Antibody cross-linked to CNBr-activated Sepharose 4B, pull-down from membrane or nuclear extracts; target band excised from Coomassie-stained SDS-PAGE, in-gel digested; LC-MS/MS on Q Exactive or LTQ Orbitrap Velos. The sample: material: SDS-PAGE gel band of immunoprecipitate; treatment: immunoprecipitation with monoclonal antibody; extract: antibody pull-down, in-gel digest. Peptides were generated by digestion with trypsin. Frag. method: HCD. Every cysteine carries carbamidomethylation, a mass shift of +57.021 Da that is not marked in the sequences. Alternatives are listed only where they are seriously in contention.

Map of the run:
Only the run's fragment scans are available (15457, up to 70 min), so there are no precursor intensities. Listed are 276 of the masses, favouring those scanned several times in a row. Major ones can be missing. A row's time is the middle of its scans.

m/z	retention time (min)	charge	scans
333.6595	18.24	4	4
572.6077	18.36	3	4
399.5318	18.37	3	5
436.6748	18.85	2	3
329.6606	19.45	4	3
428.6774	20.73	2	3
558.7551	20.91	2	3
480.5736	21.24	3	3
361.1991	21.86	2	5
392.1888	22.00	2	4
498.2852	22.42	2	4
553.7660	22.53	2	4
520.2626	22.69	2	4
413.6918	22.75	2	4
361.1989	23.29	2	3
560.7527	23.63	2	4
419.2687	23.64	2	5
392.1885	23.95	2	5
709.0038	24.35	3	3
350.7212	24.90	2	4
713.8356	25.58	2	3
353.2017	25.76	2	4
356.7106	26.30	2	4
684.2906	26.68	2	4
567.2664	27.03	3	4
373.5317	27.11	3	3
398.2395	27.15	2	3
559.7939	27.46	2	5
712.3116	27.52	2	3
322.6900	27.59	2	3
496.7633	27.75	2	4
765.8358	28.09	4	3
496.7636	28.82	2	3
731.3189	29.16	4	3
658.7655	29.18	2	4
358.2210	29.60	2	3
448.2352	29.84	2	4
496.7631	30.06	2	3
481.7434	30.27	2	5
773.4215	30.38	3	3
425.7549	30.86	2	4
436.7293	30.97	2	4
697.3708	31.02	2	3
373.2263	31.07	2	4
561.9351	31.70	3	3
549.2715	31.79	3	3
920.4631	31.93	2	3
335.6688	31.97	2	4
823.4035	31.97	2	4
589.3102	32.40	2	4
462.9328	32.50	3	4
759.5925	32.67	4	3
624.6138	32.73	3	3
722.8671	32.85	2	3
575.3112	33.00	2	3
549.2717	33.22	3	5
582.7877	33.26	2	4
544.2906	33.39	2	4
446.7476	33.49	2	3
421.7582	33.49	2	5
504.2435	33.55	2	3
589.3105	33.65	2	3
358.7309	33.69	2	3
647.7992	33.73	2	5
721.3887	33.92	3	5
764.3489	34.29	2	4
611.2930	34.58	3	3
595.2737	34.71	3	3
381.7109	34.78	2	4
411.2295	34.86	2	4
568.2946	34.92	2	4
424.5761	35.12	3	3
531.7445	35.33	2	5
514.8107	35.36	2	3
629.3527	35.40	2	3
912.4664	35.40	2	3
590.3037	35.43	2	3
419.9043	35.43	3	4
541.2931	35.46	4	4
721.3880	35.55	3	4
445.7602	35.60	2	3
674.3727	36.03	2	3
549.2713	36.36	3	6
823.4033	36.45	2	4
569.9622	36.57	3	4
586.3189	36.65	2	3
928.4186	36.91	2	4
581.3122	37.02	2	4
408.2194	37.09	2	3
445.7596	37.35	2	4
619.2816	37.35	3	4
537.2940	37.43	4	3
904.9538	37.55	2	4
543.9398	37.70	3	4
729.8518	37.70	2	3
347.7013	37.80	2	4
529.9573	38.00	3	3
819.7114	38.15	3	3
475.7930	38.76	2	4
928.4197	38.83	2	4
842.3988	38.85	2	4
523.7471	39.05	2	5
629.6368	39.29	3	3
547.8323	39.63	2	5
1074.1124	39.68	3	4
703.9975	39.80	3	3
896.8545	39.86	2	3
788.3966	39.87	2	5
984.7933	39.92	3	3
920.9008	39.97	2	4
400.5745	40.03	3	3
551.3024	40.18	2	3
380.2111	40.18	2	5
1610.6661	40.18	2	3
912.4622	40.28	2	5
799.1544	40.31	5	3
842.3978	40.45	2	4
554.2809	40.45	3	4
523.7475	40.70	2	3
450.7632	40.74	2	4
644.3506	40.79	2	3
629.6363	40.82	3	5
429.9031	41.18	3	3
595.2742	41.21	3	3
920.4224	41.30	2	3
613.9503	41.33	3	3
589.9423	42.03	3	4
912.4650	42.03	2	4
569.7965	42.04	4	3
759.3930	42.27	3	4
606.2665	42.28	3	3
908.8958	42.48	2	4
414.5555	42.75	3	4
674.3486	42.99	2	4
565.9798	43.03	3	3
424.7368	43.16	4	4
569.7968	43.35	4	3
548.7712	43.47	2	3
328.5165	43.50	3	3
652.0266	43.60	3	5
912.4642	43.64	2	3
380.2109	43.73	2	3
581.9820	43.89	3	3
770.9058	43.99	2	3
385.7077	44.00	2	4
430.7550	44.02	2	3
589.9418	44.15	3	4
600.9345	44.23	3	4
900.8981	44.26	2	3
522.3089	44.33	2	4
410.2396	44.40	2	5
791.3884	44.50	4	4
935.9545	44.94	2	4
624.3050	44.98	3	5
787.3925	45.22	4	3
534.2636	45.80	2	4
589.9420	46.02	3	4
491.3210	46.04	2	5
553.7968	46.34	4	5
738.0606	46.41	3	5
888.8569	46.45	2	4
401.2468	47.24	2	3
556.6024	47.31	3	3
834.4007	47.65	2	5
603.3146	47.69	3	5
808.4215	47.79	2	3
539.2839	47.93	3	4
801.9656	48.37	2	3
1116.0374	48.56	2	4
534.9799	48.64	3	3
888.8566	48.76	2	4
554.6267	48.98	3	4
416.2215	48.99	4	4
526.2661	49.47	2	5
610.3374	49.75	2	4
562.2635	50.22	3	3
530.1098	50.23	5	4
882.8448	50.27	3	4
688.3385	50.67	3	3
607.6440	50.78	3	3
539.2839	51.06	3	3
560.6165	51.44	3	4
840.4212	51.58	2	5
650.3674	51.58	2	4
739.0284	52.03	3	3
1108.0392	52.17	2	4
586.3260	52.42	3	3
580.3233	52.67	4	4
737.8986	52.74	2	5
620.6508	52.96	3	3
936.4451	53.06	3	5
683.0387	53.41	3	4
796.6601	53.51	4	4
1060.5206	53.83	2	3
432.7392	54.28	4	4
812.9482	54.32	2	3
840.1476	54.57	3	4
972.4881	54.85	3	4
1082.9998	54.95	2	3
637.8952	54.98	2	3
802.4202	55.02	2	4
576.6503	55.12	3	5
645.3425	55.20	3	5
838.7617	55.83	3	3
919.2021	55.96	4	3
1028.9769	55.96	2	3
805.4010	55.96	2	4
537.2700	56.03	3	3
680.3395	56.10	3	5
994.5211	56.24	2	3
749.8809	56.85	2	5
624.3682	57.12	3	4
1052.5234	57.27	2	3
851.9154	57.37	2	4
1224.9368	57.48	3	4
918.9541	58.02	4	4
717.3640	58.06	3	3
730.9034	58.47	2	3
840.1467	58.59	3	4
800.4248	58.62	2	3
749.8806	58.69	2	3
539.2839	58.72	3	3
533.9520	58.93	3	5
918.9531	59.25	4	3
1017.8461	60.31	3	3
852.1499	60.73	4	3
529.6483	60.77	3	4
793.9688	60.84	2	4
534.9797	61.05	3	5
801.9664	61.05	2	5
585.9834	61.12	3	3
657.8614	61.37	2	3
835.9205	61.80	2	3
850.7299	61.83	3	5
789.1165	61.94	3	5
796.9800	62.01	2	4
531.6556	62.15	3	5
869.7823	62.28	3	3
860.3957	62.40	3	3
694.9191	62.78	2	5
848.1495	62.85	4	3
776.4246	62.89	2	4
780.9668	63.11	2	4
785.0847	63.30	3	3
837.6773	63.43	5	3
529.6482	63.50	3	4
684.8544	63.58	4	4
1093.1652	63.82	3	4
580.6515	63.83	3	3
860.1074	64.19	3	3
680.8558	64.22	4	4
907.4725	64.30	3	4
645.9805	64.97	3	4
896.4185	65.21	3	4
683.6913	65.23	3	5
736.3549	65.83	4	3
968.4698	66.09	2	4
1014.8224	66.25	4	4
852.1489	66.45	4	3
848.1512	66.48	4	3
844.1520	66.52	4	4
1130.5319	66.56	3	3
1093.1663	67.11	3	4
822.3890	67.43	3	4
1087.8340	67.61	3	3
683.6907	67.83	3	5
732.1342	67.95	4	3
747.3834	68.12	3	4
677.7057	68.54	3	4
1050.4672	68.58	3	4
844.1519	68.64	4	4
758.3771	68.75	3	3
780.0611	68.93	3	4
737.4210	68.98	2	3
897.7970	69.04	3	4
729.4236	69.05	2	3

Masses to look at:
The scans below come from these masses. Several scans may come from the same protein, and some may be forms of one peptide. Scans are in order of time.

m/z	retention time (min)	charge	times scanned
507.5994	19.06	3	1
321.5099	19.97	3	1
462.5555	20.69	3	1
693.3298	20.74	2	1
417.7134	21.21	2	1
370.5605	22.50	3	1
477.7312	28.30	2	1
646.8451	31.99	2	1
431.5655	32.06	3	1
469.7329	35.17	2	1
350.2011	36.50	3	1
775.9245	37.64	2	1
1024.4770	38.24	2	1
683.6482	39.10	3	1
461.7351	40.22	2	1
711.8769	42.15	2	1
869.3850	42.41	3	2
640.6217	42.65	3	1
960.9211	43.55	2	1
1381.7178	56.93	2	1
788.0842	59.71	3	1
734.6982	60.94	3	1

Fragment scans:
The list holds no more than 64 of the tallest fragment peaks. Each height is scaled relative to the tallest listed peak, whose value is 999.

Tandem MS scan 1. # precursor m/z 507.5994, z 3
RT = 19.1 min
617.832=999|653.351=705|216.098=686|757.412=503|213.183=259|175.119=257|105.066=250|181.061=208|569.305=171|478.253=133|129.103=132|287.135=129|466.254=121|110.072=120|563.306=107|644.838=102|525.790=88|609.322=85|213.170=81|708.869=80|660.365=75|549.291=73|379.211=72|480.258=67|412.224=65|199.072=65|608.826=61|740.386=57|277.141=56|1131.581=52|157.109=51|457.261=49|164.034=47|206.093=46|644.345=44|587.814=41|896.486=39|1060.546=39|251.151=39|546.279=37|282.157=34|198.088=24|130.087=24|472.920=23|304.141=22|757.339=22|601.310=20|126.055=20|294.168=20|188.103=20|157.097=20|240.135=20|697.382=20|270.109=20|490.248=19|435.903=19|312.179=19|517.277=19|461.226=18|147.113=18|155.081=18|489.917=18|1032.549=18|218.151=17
Top candidate: SQAPSHRPPPPGHR - 0.99
Protein: T-cell surface antigen CD2 (CD2, P06729, Homo sapiens)
Explained peaks: 617.832 y11²⁺, 653.351 y12²⁺, 216.098 b2, 757.412 y7, 175.119 y1, 569.305 y10²⁺, 478.253 int. PSHR, 287.135 b3, 466.254 y4, 110.072 H immonium, 563.306 y5, 644.838 y12-NH3²⁺, 525.790 y9²⁺, 609.322 y11-NH3²⁺, 708.869 y13-NH3²⁺, 660.365 y6, 379.211 y7²⁺, 412.224 y11³⁺, 199.072 b2-NH3, 608.826 y11-H2O²⁺, 740.386 y7-NH3, 157.109 y1-H2O, 457.261 y8²⁺, 644.345 y12-H2O²⁺, 896.486 y8-NH3, 546.279 y5-NH3, 282.157 y5²⁺, 198.088 b2-H2O, 294.168 y2-H2O, 188.103 a2, 270.109 b3-NH3, 435.903 y12³⁺, 312.179 y2, 517.277 y9-NH3²⁺, 155.081 int. PG

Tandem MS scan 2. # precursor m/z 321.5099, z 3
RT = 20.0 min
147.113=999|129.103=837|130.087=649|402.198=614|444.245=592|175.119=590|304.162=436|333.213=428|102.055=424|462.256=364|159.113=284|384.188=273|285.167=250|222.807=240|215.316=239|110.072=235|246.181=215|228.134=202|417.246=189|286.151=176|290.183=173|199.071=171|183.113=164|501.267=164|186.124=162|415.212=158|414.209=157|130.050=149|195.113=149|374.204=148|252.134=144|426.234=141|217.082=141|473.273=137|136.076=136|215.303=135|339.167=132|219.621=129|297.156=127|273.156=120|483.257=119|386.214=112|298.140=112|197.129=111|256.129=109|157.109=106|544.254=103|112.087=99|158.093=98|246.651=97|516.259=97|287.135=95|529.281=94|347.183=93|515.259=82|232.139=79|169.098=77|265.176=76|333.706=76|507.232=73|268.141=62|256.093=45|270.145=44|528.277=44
Top candidate: KGSEVESVK - 0.99
Protein: cAMP-dependent protein kinase catalytic subunit beta (PRKACB, P22694, Homo sapiens)
Explained peaks: 147.113 y1, 129.103 y1-H2O, 130.087 y1-NH3, 402.198 b4, 444.245 y4-H2O, 333.213 y3, 102.055 E immonium, 462.256 y4, 384.188 b4-H2O, 246.181 y2, 501.267 b5, 186.124 b2, 374.204 a4, 473.273 a5, 273.156 b3, 483.257 b5-H2O, 256.129 b3-NH3, 169.098 b2-NH3

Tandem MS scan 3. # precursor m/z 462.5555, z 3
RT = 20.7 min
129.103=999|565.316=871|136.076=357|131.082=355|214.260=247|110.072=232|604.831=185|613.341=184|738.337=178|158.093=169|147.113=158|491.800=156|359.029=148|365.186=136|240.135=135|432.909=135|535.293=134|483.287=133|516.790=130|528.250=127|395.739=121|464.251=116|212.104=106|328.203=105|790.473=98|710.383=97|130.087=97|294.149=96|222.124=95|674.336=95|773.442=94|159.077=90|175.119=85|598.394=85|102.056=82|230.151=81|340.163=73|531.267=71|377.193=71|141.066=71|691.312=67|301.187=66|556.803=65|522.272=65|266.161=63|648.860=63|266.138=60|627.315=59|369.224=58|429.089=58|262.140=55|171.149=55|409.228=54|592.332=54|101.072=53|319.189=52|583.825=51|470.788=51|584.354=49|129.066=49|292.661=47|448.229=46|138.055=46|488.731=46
Top candidate: HKATEQYYAM(ox)K - 0.99
Protein: cAMP-dependent protein kinase catalytic subunit beta (PRKACB, P22694, Homo sapiens)
Explained peaks: 129.103 y1-H2O, 136.076 Y immonium, 110.072 H immonium, 147.113 y1, 365.186 y3, 528.250 y4, 464.251 y4-CH4SO, 130.087 y1-NH3, 294.149 y2, 102.056 E immonium, 230.151 y2-CH4SO, 691.312 y5, 301.187 y3-CH4SO, 266.161 b2, 627.315 y5-CH4SO, 101.072 Q immonium, 319.189 b3-H2O

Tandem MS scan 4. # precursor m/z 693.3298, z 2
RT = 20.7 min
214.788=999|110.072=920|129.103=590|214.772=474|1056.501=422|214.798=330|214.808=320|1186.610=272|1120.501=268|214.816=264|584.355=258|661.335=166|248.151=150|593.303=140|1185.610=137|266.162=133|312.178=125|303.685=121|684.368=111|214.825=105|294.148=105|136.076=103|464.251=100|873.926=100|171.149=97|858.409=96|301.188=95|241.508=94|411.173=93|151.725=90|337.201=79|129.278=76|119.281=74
Top candidate: HKATEQYYAM(ox)K - 0.90
Protein: cAMP-dependent protein kinase catalytic subunit beta (PRKACB, P22694, Homo sapiens)
Explained peaks: 110.072 H immonium, 129.103 y1-H2O, 1056.501 y9-CH4SO, 1120.501 y9, 661.335 precursor-CH4SO²⁺, 248.151 b2-H2O, 266.162 b2, 294.148 y2, 136.076 Y immonium, 464.251 y4-CH4SO, 858.409 b7, 301.188 y3-CH4SO, 337.201 b3

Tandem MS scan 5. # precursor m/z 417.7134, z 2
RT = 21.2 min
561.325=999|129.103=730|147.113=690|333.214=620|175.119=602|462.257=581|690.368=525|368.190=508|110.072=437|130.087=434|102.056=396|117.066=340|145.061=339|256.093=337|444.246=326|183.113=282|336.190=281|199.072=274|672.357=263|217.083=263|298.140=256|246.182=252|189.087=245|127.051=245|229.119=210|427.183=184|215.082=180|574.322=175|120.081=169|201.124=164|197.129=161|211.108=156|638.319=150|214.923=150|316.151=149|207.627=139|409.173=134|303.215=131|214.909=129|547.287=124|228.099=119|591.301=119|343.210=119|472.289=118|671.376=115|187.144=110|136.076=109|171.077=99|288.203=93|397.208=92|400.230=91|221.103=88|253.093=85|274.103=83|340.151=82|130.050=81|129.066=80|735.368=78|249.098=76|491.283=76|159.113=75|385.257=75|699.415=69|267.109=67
Against scan 2, this peptide measures about 128.10 Da lighter. Recurring here: scan 2's y1, y2, y3 and y4. Shifted by that mass: scan 2's b3 to 145.061 (b2 here), b4 to 274.103 (b3 here).
Top candidate: GSEVESVK - 0.99
Protein: cAMP-dependent protein kinase catalytic subunit beta (PRKACB, P22694, Homo sapiens)
Explained peaks: 561.325 y5, 129.103 y1-H2O, 147.113 y1, 333.214 y3, 462.257 y4, 690.368 y6, 130.087 y1-NH3, 102.056 E immonium, 117.066 a2, 145.061 b2, 256.093 b3-H2O, 444.246 y4-H2O, 199.072 int. SE-H2O, 672.357 y6-H2O, 217.083 int. SE, 298.140 int. SEV-H2O, 246.182 y2, 189.087 int. SE-CO, 127.051 b2-H2O, 229.119 int. EV, 201.124 int. EV-CO, 211.108 int. EV-H2O, 316.151 int. SEV, 274.103 b3

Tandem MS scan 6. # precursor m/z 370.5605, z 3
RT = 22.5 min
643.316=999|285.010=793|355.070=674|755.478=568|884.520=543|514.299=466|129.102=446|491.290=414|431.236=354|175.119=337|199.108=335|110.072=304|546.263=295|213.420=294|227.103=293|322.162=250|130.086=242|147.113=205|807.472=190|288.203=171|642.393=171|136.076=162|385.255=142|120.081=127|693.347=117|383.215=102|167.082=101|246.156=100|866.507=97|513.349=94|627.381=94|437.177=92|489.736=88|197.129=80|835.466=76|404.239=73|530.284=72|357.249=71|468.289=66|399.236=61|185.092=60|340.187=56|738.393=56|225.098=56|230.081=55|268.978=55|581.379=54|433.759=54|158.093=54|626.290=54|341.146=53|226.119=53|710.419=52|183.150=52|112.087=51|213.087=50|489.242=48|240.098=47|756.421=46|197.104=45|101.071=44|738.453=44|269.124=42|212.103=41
Top candidate: KPELERPIK - 0.99
Protein: Large neutral amino acids transporter small subunit 1 (SLC7A5, Q01650, Homo sapiens)
Explained peaks: 755.478 y6, 884.520 y7, 129.102 y1-H2O, 491.290 y8²⁺, 130.086 y1-NH3, 147.113 y1, 642.393 y5, 866.507 y7-H2O, 513.349 y4, 357.249 y3, 399.236 int. LER, 340.187 int. PEL, 433.759 y7-H2O²⁺, 112.087 R-NH3 immonium, 738.453 y6-NH3

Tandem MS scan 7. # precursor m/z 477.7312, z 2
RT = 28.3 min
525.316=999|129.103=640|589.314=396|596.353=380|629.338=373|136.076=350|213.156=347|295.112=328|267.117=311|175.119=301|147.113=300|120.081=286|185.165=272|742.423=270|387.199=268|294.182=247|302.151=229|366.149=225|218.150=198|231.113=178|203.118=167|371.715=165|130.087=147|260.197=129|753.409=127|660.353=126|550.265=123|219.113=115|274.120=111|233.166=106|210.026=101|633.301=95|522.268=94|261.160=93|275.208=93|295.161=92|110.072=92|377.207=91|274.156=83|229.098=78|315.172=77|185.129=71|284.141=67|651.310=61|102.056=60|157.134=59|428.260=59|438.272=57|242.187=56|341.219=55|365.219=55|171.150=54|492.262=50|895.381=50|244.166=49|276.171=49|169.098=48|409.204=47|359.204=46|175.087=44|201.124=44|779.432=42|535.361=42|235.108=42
Top candidate: M(ox)FAPAVM(ox)R - 0.99
Protein: Cytochrome c oxidase assembly protein COX16 homolog, mitochondrial (COX16, Q9P0S2, Homo sapiens)
Explained peaks: 525.316 y5-CH4SO, 589.314 y5, 596.353 y6-CH4SO, 295.112 b2, 267.117 a2, 175.119 y1, 120.081 F immonium, 302.151 b3-CH4SO, 366.149 b3, 231.113 b2-CH4SO, 660.353 y6, 295.161 y5²⁺, 428.260 y4-CH4SO, 492.262 y4

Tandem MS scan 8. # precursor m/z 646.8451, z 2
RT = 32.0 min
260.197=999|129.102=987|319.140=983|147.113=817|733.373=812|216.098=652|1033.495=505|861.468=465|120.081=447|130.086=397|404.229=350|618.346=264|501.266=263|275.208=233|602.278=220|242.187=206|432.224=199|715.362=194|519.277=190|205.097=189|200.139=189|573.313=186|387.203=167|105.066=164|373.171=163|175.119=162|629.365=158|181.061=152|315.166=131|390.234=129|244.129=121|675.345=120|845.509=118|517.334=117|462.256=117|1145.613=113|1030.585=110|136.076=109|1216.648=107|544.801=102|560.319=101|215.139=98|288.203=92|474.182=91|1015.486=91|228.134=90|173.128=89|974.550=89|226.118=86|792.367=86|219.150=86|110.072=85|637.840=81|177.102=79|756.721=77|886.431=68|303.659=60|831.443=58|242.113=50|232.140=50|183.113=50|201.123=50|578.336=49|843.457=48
Top candidate: FGNLKN(deam)GVSDIK - 0.98
Protein: cAMP-dependent protein kinase catalytic subunit beta (PRKACB, P22694, Homo sapiens)
Explained peaks: 260.197 y2, 129.102 y1-H2O, 319.140 b3, 147.113 y1, 733.373 y7, 1033.495 b10, 861.468 y8, 120.081 F immonium, 130.086 y1-NH3, 404.229 a4, 618.346 y6, 242.187 y2-H2O, 432.224 b4, 715.362 y7-H2O, 205.097 b2, 200.139 int. NL-CO, 573.313 y11²⁺, 244.129 int. KN(deam), 675.345 b6, 462.256 y4, 1145.613 y11, 544.801 y10²⁺, 560.319 b5, 1015.486 b10-H2O, 228.134 int. NL, 974.550 y9, 637.840 precursor-H2O²⁺, 177.102 a2, 831.443 b8, 843.457 y8-H2O

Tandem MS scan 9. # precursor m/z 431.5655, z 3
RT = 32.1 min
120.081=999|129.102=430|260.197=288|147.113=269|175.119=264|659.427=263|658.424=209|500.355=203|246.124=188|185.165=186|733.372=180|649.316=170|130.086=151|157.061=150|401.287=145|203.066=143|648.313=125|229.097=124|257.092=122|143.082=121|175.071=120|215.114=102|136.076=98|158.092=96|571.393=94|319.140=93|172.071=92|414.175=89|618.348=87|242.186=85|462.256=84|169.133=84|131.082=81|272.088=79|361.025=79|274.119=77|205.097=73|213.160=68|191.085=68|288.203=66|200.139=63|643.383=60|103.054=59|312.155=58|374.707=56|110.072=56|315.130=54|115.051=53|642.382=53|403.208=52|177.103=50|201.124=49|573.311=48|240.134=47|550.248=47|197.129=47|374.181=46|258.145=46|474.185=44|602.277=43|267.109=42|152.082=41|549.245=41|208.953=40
Same neutral mass as scan 8, in a different charge state and at about the same time. Shared peaks include that scan's b2, b3, y1, y2, y4, y6, y7 and y11²⁺.
Top candidate: FGNLKN(deam)GVSDIK - 0.99
Protein: cAMP-dependent protein kinase catalytic subunit beta (PRKACB, P22694, Homo sapiens)
Explained peaks: 120.081 F immonium, 129.102 y1-H2O, 260.197 y2, 147.113 y1, 733.372 y7, 130.086 y1-NH3, 319.140 b3, 618.348 y6, 242.186 y2-H2O, 462.256 y4, 205.097 b2, 177.103 a2, 573.311 y11²⁺

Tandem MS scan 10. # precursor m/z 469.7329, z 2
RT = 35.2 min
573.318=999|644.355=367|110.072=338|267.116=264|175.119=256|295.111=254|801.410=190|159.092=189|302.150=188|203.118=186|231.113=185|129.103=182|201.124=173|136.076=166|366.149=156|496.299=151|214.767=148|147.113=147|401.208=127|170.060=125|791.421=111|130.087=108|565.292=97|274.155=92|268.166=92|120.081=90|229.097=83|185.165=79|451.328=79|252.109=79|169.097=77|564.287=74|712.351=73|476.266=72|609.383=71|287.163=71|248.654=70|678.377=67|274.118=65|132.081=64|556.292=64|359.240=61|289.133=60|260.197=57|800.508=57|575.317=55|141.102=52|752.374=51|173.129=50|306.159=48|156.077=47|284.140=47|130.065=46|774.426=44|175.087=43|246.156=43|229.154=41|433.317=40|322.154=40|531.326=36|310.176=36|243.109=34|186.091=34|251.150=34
Relative to scan 7, the neutral mass is about 16.00 Da lighter. Shared peaks include that scan's b2, b3 and y1. Shifted by that mass, divided by the ion's charge: scan 7's y4 to 476.266, y5 to 573.318, y5²⁺ to 287.163, y6 to 644.355.
Top candidate: M(ox)FAPAVMR - 0.99
Protein: Cytochrome c oxidase assembly protein COX16 homolog, mitochondrial (COX16, Q9P0S2, Homo sapiens)
Explained peaks: 573.318 y5, 644.355 y6, 267.116 a2, 175.119 y1, 295.111 b2, 302.150 b3-CH4SO, 231.113 b2-CH4SO, 366.149 b3, 791.421 y7, 268.166 int. PAV, 120.081 F immonium, 476.266 y4, 287.163 y5²⁺, 556.292 y5-NH3, 289.133 y2-NH3, 306.159 y2

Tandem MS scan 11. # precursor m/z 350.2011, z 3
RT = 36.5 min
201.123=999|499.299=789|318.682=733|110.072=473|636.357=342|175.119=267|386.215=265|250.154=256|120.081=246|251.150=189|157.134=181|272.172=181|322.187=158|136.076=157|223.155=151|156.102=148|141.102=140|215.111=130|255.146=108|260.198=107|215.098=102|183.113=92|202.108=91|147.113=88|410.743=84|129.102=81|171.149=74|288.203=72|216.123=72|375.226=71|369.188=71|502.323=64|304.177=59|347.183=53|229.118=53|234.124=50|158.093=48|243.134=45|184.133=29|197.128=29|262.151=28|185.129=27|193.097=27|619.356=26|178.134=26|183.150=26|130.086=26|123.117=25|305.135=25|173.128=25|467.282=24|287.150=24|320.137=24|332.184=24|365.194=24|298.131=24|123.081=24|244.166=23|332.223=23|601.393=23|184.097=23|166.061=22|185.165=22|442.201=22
Top candidate: DIALHLNPR - 0.99
Protein: Galectin-8 (LGALS8, O00214, Homo sapiens) (or a close relative)
Explained peaks: 201.123 a2, 499.299 y4, 318.682 y5²⁺, 110.072 H immonium, 636.357 y5, 175.119 y1, 386.215 y3, 250.154 y4²⁺, 251.150 int. LH, 157.134 int. IA-CO, 272.172 y2, 322.187 int. ALH, 223.155 int. LH-CO, 255.146 y2-NH3, 410.743 y7²⁺, 375.226 y6²⁺, 369.188 y3-NH3, 229.118 b2, 158.093 y1-NH3, 185.129 int. IA, 467.282 y8²⁺, 365.194 int. HLN

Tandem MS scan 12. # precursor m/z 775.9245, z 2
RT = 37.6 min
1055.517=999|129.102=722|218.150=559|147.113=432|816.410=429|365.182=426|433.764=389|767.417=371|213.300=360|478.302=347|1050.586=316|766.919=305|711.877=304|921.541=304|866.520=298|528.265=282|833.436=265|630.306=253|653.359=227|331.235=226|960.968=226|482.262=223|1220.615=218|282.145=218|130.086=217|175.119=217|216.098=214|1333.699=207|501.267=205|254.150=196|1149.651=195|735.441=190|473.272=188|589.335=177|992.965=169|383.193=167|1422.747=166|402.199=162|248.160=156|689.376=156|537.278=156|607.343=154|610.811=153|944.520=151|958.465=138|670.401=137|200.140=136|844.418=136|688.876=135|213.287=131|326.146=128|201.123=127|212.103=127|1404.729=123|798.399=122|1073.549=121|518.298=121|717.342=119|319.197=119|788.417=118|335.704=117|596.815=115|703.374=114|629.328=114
Against scan 2, this peptide measures about 588.33 Da heavier. Recurring here: that scan's b4, b5 and y1. Moved by the same mass: that scan's y3 to 921.541 (y8 here), y4 to 1050.586 (y9 here).
Top candidate: KGSEVESVKEFLAK - 0.99
Protein: cAMP-dependent protein kinase catalytic subunit beta (PRKACB, P22694, Homo sapiens)
Explained peaks: 129.102 y1-H2O, 218.150 y2, 147.113 y1, 816.410 b8, 767.417 precursor-NH3²⁺, 478.302 y4, 1050.586 y9, 766.919 precursor-H2O²⁺, 711.877 y13²⁺, 921.541 y8, 630.306 b6, 331.235 y3, 1220.615 b11, 130.086 y1-NH3, 1333.699 b12, 501.267 b5, 1149.651 y10, 735.441 y6, 473.272 a5, 589.335 y5-H2O, 1422.747 y13, 402.199 b4, 537.278 b10²⁺, 607.343 y5, 610.811 b11²⁺, 200.140 y2-H2O, 201.123 y2-NH3, 1404.729 b13, 798.399 b8-H2O, 1073.549 b10, 518.298 int. KEFL, 717.342 b7, 788.417 a8

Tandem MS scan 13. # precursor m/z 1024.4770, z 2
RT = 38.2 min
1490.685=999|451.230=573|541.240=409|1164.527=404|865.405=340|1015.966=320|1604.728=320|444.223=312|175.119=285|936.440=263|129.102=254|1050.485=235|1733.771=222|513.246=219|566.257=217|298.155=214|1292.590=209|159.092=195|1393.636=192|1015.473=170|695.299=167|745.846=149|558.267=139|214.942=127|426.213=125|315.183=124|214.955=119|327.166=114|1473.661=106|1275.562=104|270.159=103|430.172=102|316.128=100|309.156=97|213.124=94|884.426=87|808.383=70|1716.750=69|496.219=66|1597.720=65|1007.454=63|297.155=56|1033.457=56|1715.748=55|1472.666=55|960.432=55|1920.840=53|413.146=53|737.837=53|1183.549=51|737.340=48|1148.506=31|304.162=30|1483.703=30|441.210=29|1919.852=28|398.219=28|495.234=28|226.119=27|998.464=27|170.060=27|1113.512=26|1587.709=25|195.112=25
Top candidate: KWENPTQNNAGLEDFER - 0.99
Protein: cAMP-dependent protein kinase catalytic subunit beta (PRKACB, P22694, Homo sapiens)
Explained peaks: 1490.685 y13, 451.230 y3, 541.240 b4-NH3, 1164.527 y10, 865.405 y7, 1015.966 precursor-NH3²⁺, 1604.728 y14, 444.223 b3, 175.119 y1, 936.440 y8, 1050.485 y9, 1733.771 y15, 566.257 y4, 298.155 b2-NH3, 1292.590 y11, 159.092 W immonium, 1393.636 y12, 1015.473 precursor-H2O²⁺, 695.299 y5, 745.846 y13²⁺, 558.267 b4, 426.213 b3-H2O, 315.183 b2, 327.166 int. PTQ, 1473.661 y13-NH3, 1275.562 y11-NH3, 430.172 int. WEN, 316.128 int. WE, 309.156 int. PTQ-H2O, 884.426 b7, 808.383 y6, 1716.750 y15-NH3, 1597.720 b14, 1033.457 y9-NH3, 1715.748 y15-H2O, 1472.666 y13-H2O, 960.432 y16²⁺, 1920.840 y16 isotope, 737.837 y13-NH3²⁺ isotope, 1183.549 b10, 737.340 y13-NH3²⁺, 304.162 y2, 441.210 int. NPTQ, 1919.852 y16, 998.464 b8, 1587.709 y14-NH3

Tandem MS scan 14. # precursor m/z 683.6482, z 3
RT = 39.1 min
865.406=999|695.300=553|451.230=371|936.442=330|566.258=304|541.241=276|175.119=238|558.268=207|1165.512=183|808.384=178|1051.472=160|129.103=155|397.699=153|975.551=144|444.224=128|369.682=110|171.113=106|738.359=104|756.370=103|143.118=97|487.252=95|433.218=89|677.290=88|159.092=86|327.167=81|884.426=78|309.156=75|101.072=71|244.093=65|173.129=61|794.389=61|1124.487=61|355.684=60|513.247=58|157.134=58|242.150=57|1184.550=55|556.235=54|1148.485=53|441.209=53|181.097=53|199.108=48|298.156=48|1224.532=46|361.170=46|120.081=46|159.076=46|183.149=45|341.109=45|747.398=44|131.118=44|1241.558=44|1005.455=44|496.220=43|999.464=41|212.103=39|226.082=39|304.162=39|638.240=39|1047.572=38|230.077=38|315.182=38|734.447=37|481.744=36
Compared with scan 13, the neutral mass is about 0.98 Da heavier. The peaks in common include that scan's y1, y2, y3, y4, y5, y6, y7 and y8. Moved by the same mass: scan 13's y9 to 1051.472, y10 to 1165.512.
Top candidate: KWENPTQNN(deam)AGLEDFER - 0.80; alternatively KWENPTQN(deam)NAGLEDFER - 0.20
Same sequence; the site is what is uncertain.
Protein: cAMP-dependent protein kinase catalytic subunit beta (PRKACB, P22694, Homo sapiens)
Explained peaks (top candidate): 865.406 y7, 695.300 y5, 451.230 y3, 936.442 y8, 566.258 y4, 541.241 b4-NH3, 175.119 y1, 558.268 b4, 1165.512 y10, 808.384 y6, 1051.472 y9, 444.224 b3, 369.682 b6-H2O²⁺, 171.113 int. GL, 738.359 b6-H2O, 756.370 b6, 143.118 int. GL-CO, 433.218 y3-H2O, 677.290 y5-H2O, 159.092 W immonium, 327.167 int. PTQ, 884.426 b7, 309.156 int. PTQ-H2O, 101.072 Q immonium, 244.093 int. EN, 242.150 int. AGL, 556.235 int. PTQNN(deam), 1148.485 y10-NH3, 441.209 int. NPTQ, 181.097 int. PT-H2O, 199.108 int. PT, 298.156 b2-NH3, 1224.532 b11-NH3, 120.081 F immonium, 1241.558 b11, 212.103 int. NP, 226.082 int. EN-H2O, 304.162 y2, 230.077 int. NN(deam), 315.182 b2

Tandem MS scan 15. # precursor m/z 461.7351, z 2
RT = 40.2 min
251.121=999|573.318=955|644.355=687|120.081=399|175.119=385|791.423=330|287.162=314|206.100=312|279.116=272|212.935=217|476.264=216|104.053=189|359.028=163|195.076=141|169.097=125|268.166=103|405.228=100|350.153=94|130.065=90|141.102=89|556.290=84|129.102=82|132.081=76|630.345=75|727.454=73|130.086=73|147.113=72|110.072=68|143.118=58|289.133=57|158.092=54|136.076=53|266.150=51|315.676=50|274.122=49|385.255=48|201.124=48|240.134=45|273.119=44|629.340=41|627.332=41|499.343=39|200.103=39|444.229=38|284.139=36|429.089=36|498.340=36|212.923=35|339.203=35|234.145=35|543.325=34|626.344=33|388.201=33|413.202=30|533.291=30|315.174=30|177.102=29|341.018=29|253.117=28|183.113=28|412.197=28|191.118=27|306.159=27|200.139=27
Relative to scan 10, this peptide measures about 16.00 Da lighter. Recurring here: that scan's y1, y2, y4, y5, y5²⁺, y6 and y7. Moved by the same mass: scan 10's b2 to 279.116, b3 to 350.153.
Top candidate: MFAPAVMR - 0.99
Protein: Cytochrome c oxidase assembly protein COX16 homolog, mitochondrial (COX16, Q9P0S2, Homo sapiens)
Explained peaks: 251.121 a2, 573.318 y5, 644.355 y6, 120.081 F immonium, 175.119 y1, 791.423 y7, 287.162 y5²⁺, 279.116 b2, 476.264 y4, 104.053 M immonium, 169.097 int. AP, 268.166 int. PAV, 405.228 y3, 350.153 b3, 141.102 int. AP-CO, 556.290 y5-NH3, 289.133 y2-NH3, 158.092 y1-NH3, 240.134 int. APA, 627.332 y6-NH3, 339.203 int. APAV, 388.201 y3-NH3, 306.159 y2

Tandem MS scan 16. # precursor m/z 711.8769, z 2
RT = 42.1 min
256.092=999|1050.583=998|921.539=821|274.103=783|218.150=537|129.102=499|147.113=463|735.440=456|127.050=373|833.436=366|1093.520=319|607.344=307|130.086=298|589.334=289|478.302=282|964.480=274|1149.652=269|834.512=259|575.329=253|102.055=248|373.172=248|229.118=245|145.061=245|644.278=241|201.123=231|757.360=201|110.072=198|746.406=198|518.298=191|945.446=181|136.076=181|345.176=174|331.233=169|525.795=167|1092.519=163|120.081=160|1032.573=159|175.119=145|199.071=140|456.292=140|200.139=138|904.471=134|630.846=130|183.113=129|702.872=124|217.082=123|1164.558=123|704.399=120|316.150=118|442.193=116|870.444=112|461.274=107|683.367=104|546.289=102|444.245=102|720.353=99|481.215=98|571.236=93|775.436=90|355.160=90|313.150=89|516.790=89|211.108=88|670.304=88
Compared with scan 12, the neutral mass is about 128.10 Da lighter. Shared peaks include that scan's y2, y3, y4, y5, y6, y8, y9 and y10. Shifted by that mass: scan 12's b4 to 274.103 (b3 here), b5 to 373.172 (b4 here), b10 to 945.446 (b9 here), b11 to 1092.519 (b10 here).
Top candidate: GSEVESVKEFLAK - 0.99
Protein: cAMP-dependent protein kinase catalytic subunit beta (PRKACB, P22694, Homo sapiens)
Explained peaks: 256.092 b3-H2O, 1050.583 y9, 921.539 y8, 274.103 b3, 218.150 y2, 129.102 y1-H2O, 147.113 y1, 735.440 y6, 127.050 b2-H2O, 607.344 y5, 130.086 y1-NH3, 589.334 y5-H2O, 478.302 y4, 1149.652 y10, 834.512 y7, 575.329 y10²⁺, 102.055 E immonium, 373.172 b4, 229.118 int. EV, 145.061 b2, 201.123 y2-NH3, 518.298 int. KEFL, 945.446 b9, 345.176 a4, 331.233 y3, 525.795 y9²⁺, 1092.519 b10, 120.081 F immonium, 1032.573 y9-H2O, 199.071 int. SE-H2O, 200.139 y2-H2O, 630.846 y11-H2O²⁺, 702.872 precursor-H2O²⁺, 217.082 int. SE, 316.150 int. SEV, 461.274 y8²⁺, 683.367 y12²⁺, 444.245 int. ESVK, 571.236 b6-H2O, 355.160 b4-H2O, 516.790 y9-H2O²⁺, 211.108 int. EV-H2O, 670.304 b7-H2O
Probably mixed in: TGTAEMSSILEER (2+, m/z 712.34): 175.119 y1, 546.289 y4, 746.406 y6, 833.436 y7, 964.480 y8, 1093.520 y9, 1164.558 y10

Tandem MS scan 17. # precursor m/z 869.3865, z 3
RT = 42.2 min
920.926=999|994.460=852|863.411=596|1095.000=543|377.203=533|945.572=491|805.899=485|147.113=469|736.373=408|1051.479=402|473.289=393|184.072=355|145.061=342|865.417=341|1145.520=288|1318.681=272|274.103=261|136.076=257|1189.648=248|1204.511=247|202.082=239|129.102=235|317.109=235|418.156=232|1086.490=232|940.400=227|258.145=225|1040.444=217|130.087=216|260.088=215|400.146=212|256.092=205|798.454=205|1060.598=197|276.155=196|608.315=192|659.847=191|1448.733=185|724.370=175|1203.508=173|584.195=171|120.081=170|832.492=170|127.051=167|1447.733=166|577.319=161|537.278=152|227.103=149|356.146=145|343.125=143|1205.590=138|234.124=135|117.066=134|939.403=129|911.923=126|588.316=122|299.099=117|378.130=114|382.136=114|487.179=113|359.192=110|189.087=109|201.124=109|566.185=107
Top candidate: GSGDTSNFDDYEEEDIRVSITEK - 0.99
Protein: cAMP-dependent protein kinase catalytic subunit beta (PRKACB, P22694, Homo sapiens)
Explained peaks: 920.926 y15²⁺, 994.460 y16²⁺, 863.411 y14²⁺, 1095.000 y18²⁺, 377.203 y3, 945.572 y8, 805.899 y13²⁺, 147.113 y1, 1051.479 y17²⁺, 473.289 y8²⁺, 184.072 b3-H2O, 145.061 b2, 1145.520 y19²⁺, 1318.681 y11, 274.103 int. GDT, 136.076 Y immonium, 1189.648 y10, 202.082 b3, 129.102 y1-H2O, 317.109 b4, 418.156 b5, 1086.490 y18-NH3²⁺, 258.145 y2-H2O, 130.087 y1-NH3, 260.088 int. SGD, 400.146 b5-H2O, 256.092 int. GDT-H2O, 1060.598 y9, 276.155 y2, 659.847 y11²⁺, 1448.733 y12 isotope, 724.370 y12²⁺, 120.081 F immonium, 832.492 y7, 127.051 b2-H2O, 1447.733 y12, 577.319 y5, 117.066 a2, 911.923 y15-H2O²⁺, 299.099 b4-H2O, 378.130 int. FDD, 487.179 b6-H2O, 359.192 y3-H2O, 189.087 int. TS, 201.124 int. SI

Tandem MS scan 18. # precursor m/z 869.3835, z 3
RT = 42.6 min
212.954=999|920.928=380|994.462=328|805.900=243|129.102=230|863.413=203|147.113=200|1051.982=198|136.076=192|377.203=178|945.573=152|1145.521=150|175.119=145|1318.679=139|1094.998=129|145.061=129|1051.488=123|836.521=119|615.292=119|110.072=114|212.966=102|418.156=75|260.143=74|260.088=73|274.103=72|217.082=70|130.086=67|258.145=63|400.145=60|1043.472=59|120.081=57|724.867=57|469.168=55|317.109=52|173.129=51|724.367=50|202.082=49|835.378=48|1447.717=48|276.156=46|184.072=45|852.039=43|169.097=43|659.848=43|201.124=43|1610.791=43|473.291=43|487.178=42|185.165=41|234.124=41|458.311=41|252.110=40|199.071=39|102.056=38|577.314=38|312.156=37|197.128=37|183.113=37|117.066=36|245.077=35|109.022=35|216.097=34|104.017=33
Same precursor as scan 17 and at about the same time. The peaks in common include scan 17's y12²⁺, y13²⁺, y14²⁺, y15²⁺, y16²⁺, y17²⁺, y18²⁺ and y19²⁺.
Top candidate: GSGDTSNFDDYEEEDIRVSITEK - 0.99
Protein: cAMP-dependent protein kinase catalytic subunit beta (PRKACB, P22694, Homo sapiens)
Explained peaks: 920.928 y15²⁺, 994.462 y16²⁺, 805.900 y13²⁺, 129.102 y1-H2O, 863.413 y14²⁺, 147.113 y1, 1051.982 y17²⁺ isotope, 136.076 Y immonium, 377.203 y3, 945.573 y8, 1145.521 y19²⁺, 1318.679 y11, 1094.998 y18²⁺, 145.061 b2, 1051.488 y17²⁺, 418.156 b5, 260.088 int. SGD, 274.103 int. GDT, 217.082 int. DT, 130.086 y1-NH3, 258.145 y2-H2O, 400.145 b5-H2O, 120.081 F immonium, 724.867 y12²⁺ isotope, 317.109 b4, 173.129 int. SI-CO, 724.367 y12²⁺, 202.082 b3, 1447.717 y12, 276.156 y2, 184.072 b3-H2O, 659.848 y11²⁺, 201.124 int. SI, 1610.791 y13, 473.291 y8²⁺, 487.178 b6-H2O, 199.071 int. DT-H2O, 102.056 E immonium, 577.314 y5, 183.113 int. SI-H2O, 117.066 a2, 245.077 int. ED

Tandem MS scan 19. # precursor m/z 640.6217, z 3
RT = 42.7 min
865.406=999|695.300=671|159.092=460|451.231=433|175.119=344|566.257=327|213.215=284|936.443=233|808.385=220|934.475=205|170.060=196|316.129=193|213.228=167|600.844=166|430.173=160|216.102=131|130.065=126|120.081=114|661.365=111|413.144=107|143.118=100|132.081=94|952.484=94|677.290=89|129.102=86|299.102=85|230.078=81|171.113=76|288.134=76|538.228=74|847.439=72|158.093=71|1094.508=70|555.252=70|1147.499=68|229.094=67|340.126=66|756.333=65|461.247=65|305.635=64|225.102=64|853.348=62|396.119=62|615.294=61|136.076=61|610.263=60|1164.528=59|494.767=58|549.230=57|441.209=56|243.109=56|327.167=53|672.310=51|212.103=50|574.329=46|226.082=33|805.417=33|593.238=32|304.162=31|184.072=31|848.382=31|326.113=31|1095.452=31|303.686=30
Compared with scan 13, the neutral mass is about 128.10 Da lighter. Shared peaks include scan 13's y2, y3, y4, y5, y6, y7, y8 and y10. Shifted by that mass: that scan's b3 to 316.129 (b2 here), b4 to 430.173 (b3 here), b7 to 756.333 (b6 here).
Top candidate: WENPTQNNAGLEDFER - 0.99
Protein: cAMP-dependent protein kinase catalytic subunit beta (PRKACB, P22694, Homo sapiens)
Explained peaks: 865.406 y7, 695.300 y5, 159.092 W immonium, 451.231 y3, 175.119 y1, 566.257 y4, 936.443 y8, 808.385 y6, 316.129 b2, 430.173 b3, 120.081 F immonium, 413.144 b3-NH3, 143.118 int. GL-CO, 677.290 y5-H2O, 171.113 int. GL, 288.134 a2, 158.093 y1-NH3, 555.252 int. PTQNN, 1147.499 y10-NH3, 229.094 int. NN, 756.333 b6, 853.348 b7-NH3, 610.263 b5-H2O, 1164.528 y10, 549.230 y4-NH3, 441.209 int. NPTQ, 243.109 int. QN, 327.167 int. PTQ, 212.103 int. NP, 304.162 y2, 848.382 y7-NH3, 1095.452 b10-NH3

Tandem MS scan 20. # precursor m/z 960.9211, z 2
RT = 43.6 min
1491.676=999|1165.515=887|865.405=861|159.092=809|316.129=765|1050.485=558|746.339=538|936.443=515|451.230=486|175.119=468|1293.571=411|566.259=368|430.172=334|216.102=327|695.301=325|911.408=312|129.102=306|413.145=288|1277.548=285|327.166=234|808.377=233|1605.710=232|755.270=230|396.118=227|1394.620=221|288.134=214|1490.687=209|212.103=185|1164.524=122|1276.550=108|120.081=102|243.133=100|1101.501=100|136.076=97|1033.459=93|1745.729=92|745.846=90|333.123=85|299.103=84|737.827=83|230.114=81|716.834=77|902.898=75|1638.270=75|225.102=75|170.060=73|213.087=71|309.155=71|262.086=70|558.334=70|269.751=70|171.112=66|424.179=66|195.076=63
Against scan 19, the neutral mass is about 0.98 Da heavier. The peaks in common include scan 19's b3, y1, y3, y4, y5, y6, y7 and y8. Moved by the same mass: scan 19's y10 to 1165.515.
Top candidate: WENPTQN(deam)NAGLEDFER - 0.95
Protein: cAMP-dependent protein kinase catalytic subunit beta (PRKACB, P22694, Homo sapiens)
Explained peaks: 1491.676 y13, 1165.515 y10, 865.405 y7, 159.092 W immonium, 316.129 b2, 1050.485 y9, 746.339 y13²⁺, 936.443 y8, 451.230 y3, 175.119 y1, 1293.571 y11, 566.259 y4, 430.172 b3, 695.301 y5, 413.145 b3-NH3, 327.166 int. PTQ, 808.377 y6, 1605.710 y14, 1394.620 y12, 288.134 a2, 212.103 int. NP, 1276.550 y11-NH3, 120.081 F immonium, 243.133 int. LE, 1033.459 y9-NH3, 737.827 y13-NH3²⁺, 230.114 int. TQ, 309.155 int. PTQ-H2O, 171.112 int. GL

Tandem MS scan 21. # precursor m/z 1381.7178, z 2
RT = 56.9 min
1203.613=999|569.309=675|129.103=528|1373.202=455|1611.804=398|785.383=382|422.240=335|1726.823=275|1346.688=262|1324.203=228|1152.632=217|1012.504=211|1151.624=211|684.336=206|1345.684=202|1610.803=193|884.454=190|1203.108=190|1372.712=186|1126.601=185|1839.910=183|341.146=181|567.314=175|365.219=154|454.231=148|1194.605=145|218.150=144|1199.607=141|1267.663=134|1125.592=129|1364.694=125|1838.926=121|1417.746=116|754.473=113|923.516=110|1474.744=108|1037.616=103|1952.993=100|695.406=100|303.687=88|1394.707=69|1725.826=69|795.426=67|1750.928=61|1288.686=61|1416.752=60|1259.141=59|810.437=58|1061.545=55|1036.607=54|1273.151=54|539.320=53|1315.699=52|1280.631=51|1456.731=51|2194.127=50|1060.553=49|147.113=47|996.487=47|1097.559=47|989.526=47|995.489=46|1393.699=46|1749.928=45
Top candidate: DLKPENLLIDHQ(deam)GYIQVTDFGFAK - 0.65; alternatively DLKPENLLIDHQGYIQVTDFGFAK selected as M+1 - 0.20
Deamidation and a 13C precursor both add about 1 Da.
Protein: cAMP-dependent protein kinase catalytic subunit beta (PRKACB, P22694, Homo sapiens)
Explained peaks (top candidate): 1203.613 y21²⁺, 569.309 y5, 129.103 y1-H2O, 1373.202 precursor-NH3²⁺, 1611.804 y14, 785.383 y7, 422.240 y4, 1726.823 y15, 1346.688 y12 isotope, 1324.203 y23²⁺, 1152.632 b10 isotope, 1012.504 y9, 1151.624 b10, 684.336 y6, 1345.684 y12, 884.454 y8, 1372.712 precursor-H2O²⁺, 1839.910 y16, 341.146 int. PEN, 567.314 int. PENLL, 365.219 y3, 454.231 int. PENL, 1194.605 y21-H2O²⁺, 218.150 y2, 1199.607 b21²⁺, 1267.663 y22²⁺, 1125.592 y10, 1417.746 b12, 923.516 b8, 1474.744 b13, 1952.993 y17, 1750.928 b15, 1288.686 b11, 1259.141 y22-NH3²⁺, 810.437 b7, 1036.607 b9, 1273.151 b22²⁺, 1315.699 y23-NH3²⁺, 1456.731 b13-H2O, 2194.127 b19, 147.113 y1, 996.487 y9-NH3 isotope, 1097.559 b19²⁺, 989.526 b17²⁺, 995.489 y9-NH3

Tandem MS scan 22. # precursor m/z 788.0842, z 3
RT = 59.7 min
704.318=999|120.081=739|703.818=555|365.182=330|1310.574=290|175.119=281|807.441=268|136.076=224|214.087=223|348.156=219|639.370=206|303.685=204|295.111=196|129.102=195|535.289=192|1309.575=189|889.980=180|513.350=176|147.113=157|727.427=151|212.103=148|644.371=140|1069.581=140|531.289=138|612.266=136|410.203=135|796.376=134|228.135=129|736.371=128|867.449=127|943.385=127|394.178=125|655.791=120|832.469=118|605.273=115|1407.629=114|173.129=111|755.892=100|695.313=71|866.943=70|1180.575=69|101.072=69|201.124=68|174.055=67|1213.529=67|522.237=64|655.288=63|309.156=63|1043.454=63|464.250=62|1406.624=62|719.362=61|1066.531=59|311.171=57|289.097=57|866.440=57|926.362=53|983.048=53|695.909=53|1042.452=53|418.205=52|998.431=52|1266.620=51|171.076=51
Top candidate: LRNPFVINDLNMQYLIQDR - 0.99
Protein: Inositol hexakisphosphate and diphosphoinositol-pentakisphosphate kinase 2 (PPIP5K2, O43314, Homo sapiens)
Explained peaks: 120.081 F immonium, 175.119 y1, 807.441 y6, 136.076 Y immonium, 535.289 b9²⁺, 727.427 b6, 644.371 y5, 1069.581 b9, 531.289 y4, 1180.575 y9, 101.072 Q immonium, 1066.531 y8, 418.205 y3

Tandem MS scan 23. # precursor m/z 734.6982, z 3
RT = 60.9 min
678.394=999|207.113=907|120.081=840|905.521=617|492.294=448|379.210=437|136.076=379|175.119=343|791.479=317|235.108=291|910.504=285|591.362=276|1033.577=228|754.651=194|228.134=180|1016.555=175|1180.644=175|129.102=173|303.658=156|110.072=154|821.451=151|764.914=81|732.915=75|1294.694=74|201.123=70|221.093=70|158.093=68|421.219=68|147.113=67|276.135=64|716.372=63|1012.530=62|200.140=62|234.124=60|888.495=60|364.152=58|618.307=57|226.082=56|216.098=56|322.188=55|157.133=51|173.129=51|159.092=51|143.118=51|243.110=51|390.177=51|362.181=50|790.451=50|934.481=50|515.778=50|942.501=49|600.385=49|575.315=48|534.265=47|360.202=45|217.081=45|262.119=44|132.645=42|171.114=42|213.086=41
Top candidate: SFETDTNLNFQNLSVIGFR - 0.99
Protein: T cell receptor alpha chain constant (TRAC, P01848, Homo sapiens) (or a close relative)
Explained peaks: 678.394 y6, 207.113 a2, 120.081 F immonium, 905.521 y8, 492.294 y4, 379.210 y3, 175.119 y1, 791.479 y7, 235.108 b2, 591.362 y5, 1033.577 y9, 228.134 int. NL, 1016.555 y9-NH3, 1180.644 y10, 1294.694 y11, 201.123 int. LS, 158.093 y1-NH3, 276.135 int. FQ, 200.140 int. NL-CO, 234.124 int. NF-CO, 888.495 y8-NH3, 364.152 b3, 216.098 int. TN, 322.188 y2, 173.129 int. LS-CO, 143.118 int. IG-CO, 243.110 int. QN, 390.177 int. NFQ, 362.181 y3-NH3, 217.081 int. TD, 262.119 int. NF, 171.114 int. IG

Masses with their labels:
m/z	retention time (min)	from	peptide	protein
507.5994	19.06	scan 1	SQAPSHRPPPPGHR	CD2
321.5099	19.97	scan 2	KGSEVESVK	PRKACB
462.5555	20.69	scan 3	HKATEQYYAM(ox)K	PRKACB
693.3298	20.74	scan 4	HKATEQYYAM(ox)K	PRKACB
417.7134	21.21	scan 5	GSEVESVK	PRKACB
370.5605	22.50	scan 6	KPELERPIK	SLC7A5
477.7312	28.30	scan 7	M(ox)FAPAVM(ox)R	COX16
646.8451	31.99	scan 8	FGNLKN(deam)GVSDIK	PRKACB
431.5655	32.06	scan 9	FGNLKN(deam)GVSDIK	PRKACB
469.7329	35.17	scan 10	M(ox)FAPAVMR	COX16
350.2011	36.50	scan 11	DIALHLNPR	LGALS8 (or a close relative)
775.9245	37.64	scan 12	KGSEVESVKEFLAK	PRKACB
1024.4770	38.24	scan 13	KWENPTQNNAGLEDFER	PRKACB
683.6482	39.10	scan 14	KWENPTQNN(deam)AGLEDFER (site uncertain)	PRKACB
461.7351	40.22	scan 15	MFAPAVMR	COX16
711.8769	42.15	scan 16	GSEVESVKEFLAK	PRKACB
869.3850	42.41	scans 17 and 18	GSGDTSNFDDYEEEDIRVSITEK	PRKACB
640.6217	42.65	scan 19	WENPTQNNAGLEDFER	PRKACB
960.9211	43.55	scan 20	WENPTQN(deam)NAGLEDFER	PRKACB
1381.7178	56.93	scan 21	DLKPENLLIDHQ(deam)GYIQVTDFGFAK (uncertain)	PRKACB
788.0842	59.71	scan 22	LRNPFVINDLNMQYLIQDR	PPIP5K2
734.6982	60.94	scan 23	SFETDTNLNFQNLSVIGFR	TRAC (or a close relative)

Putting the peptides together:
- Scans 2, 3, 4, 5, 8, 9, 12, 13, 14, 16, 17, 18, 19, 20 and 21: 10 peptides of cAMP-dependent protein kinase catalytic subunit beta (PRKACB, P22694, Homo sapiens). These scans cover residues 9-22, 30-46, 63-73, 167-190, 282-293 and 321-343 of its 351 residues.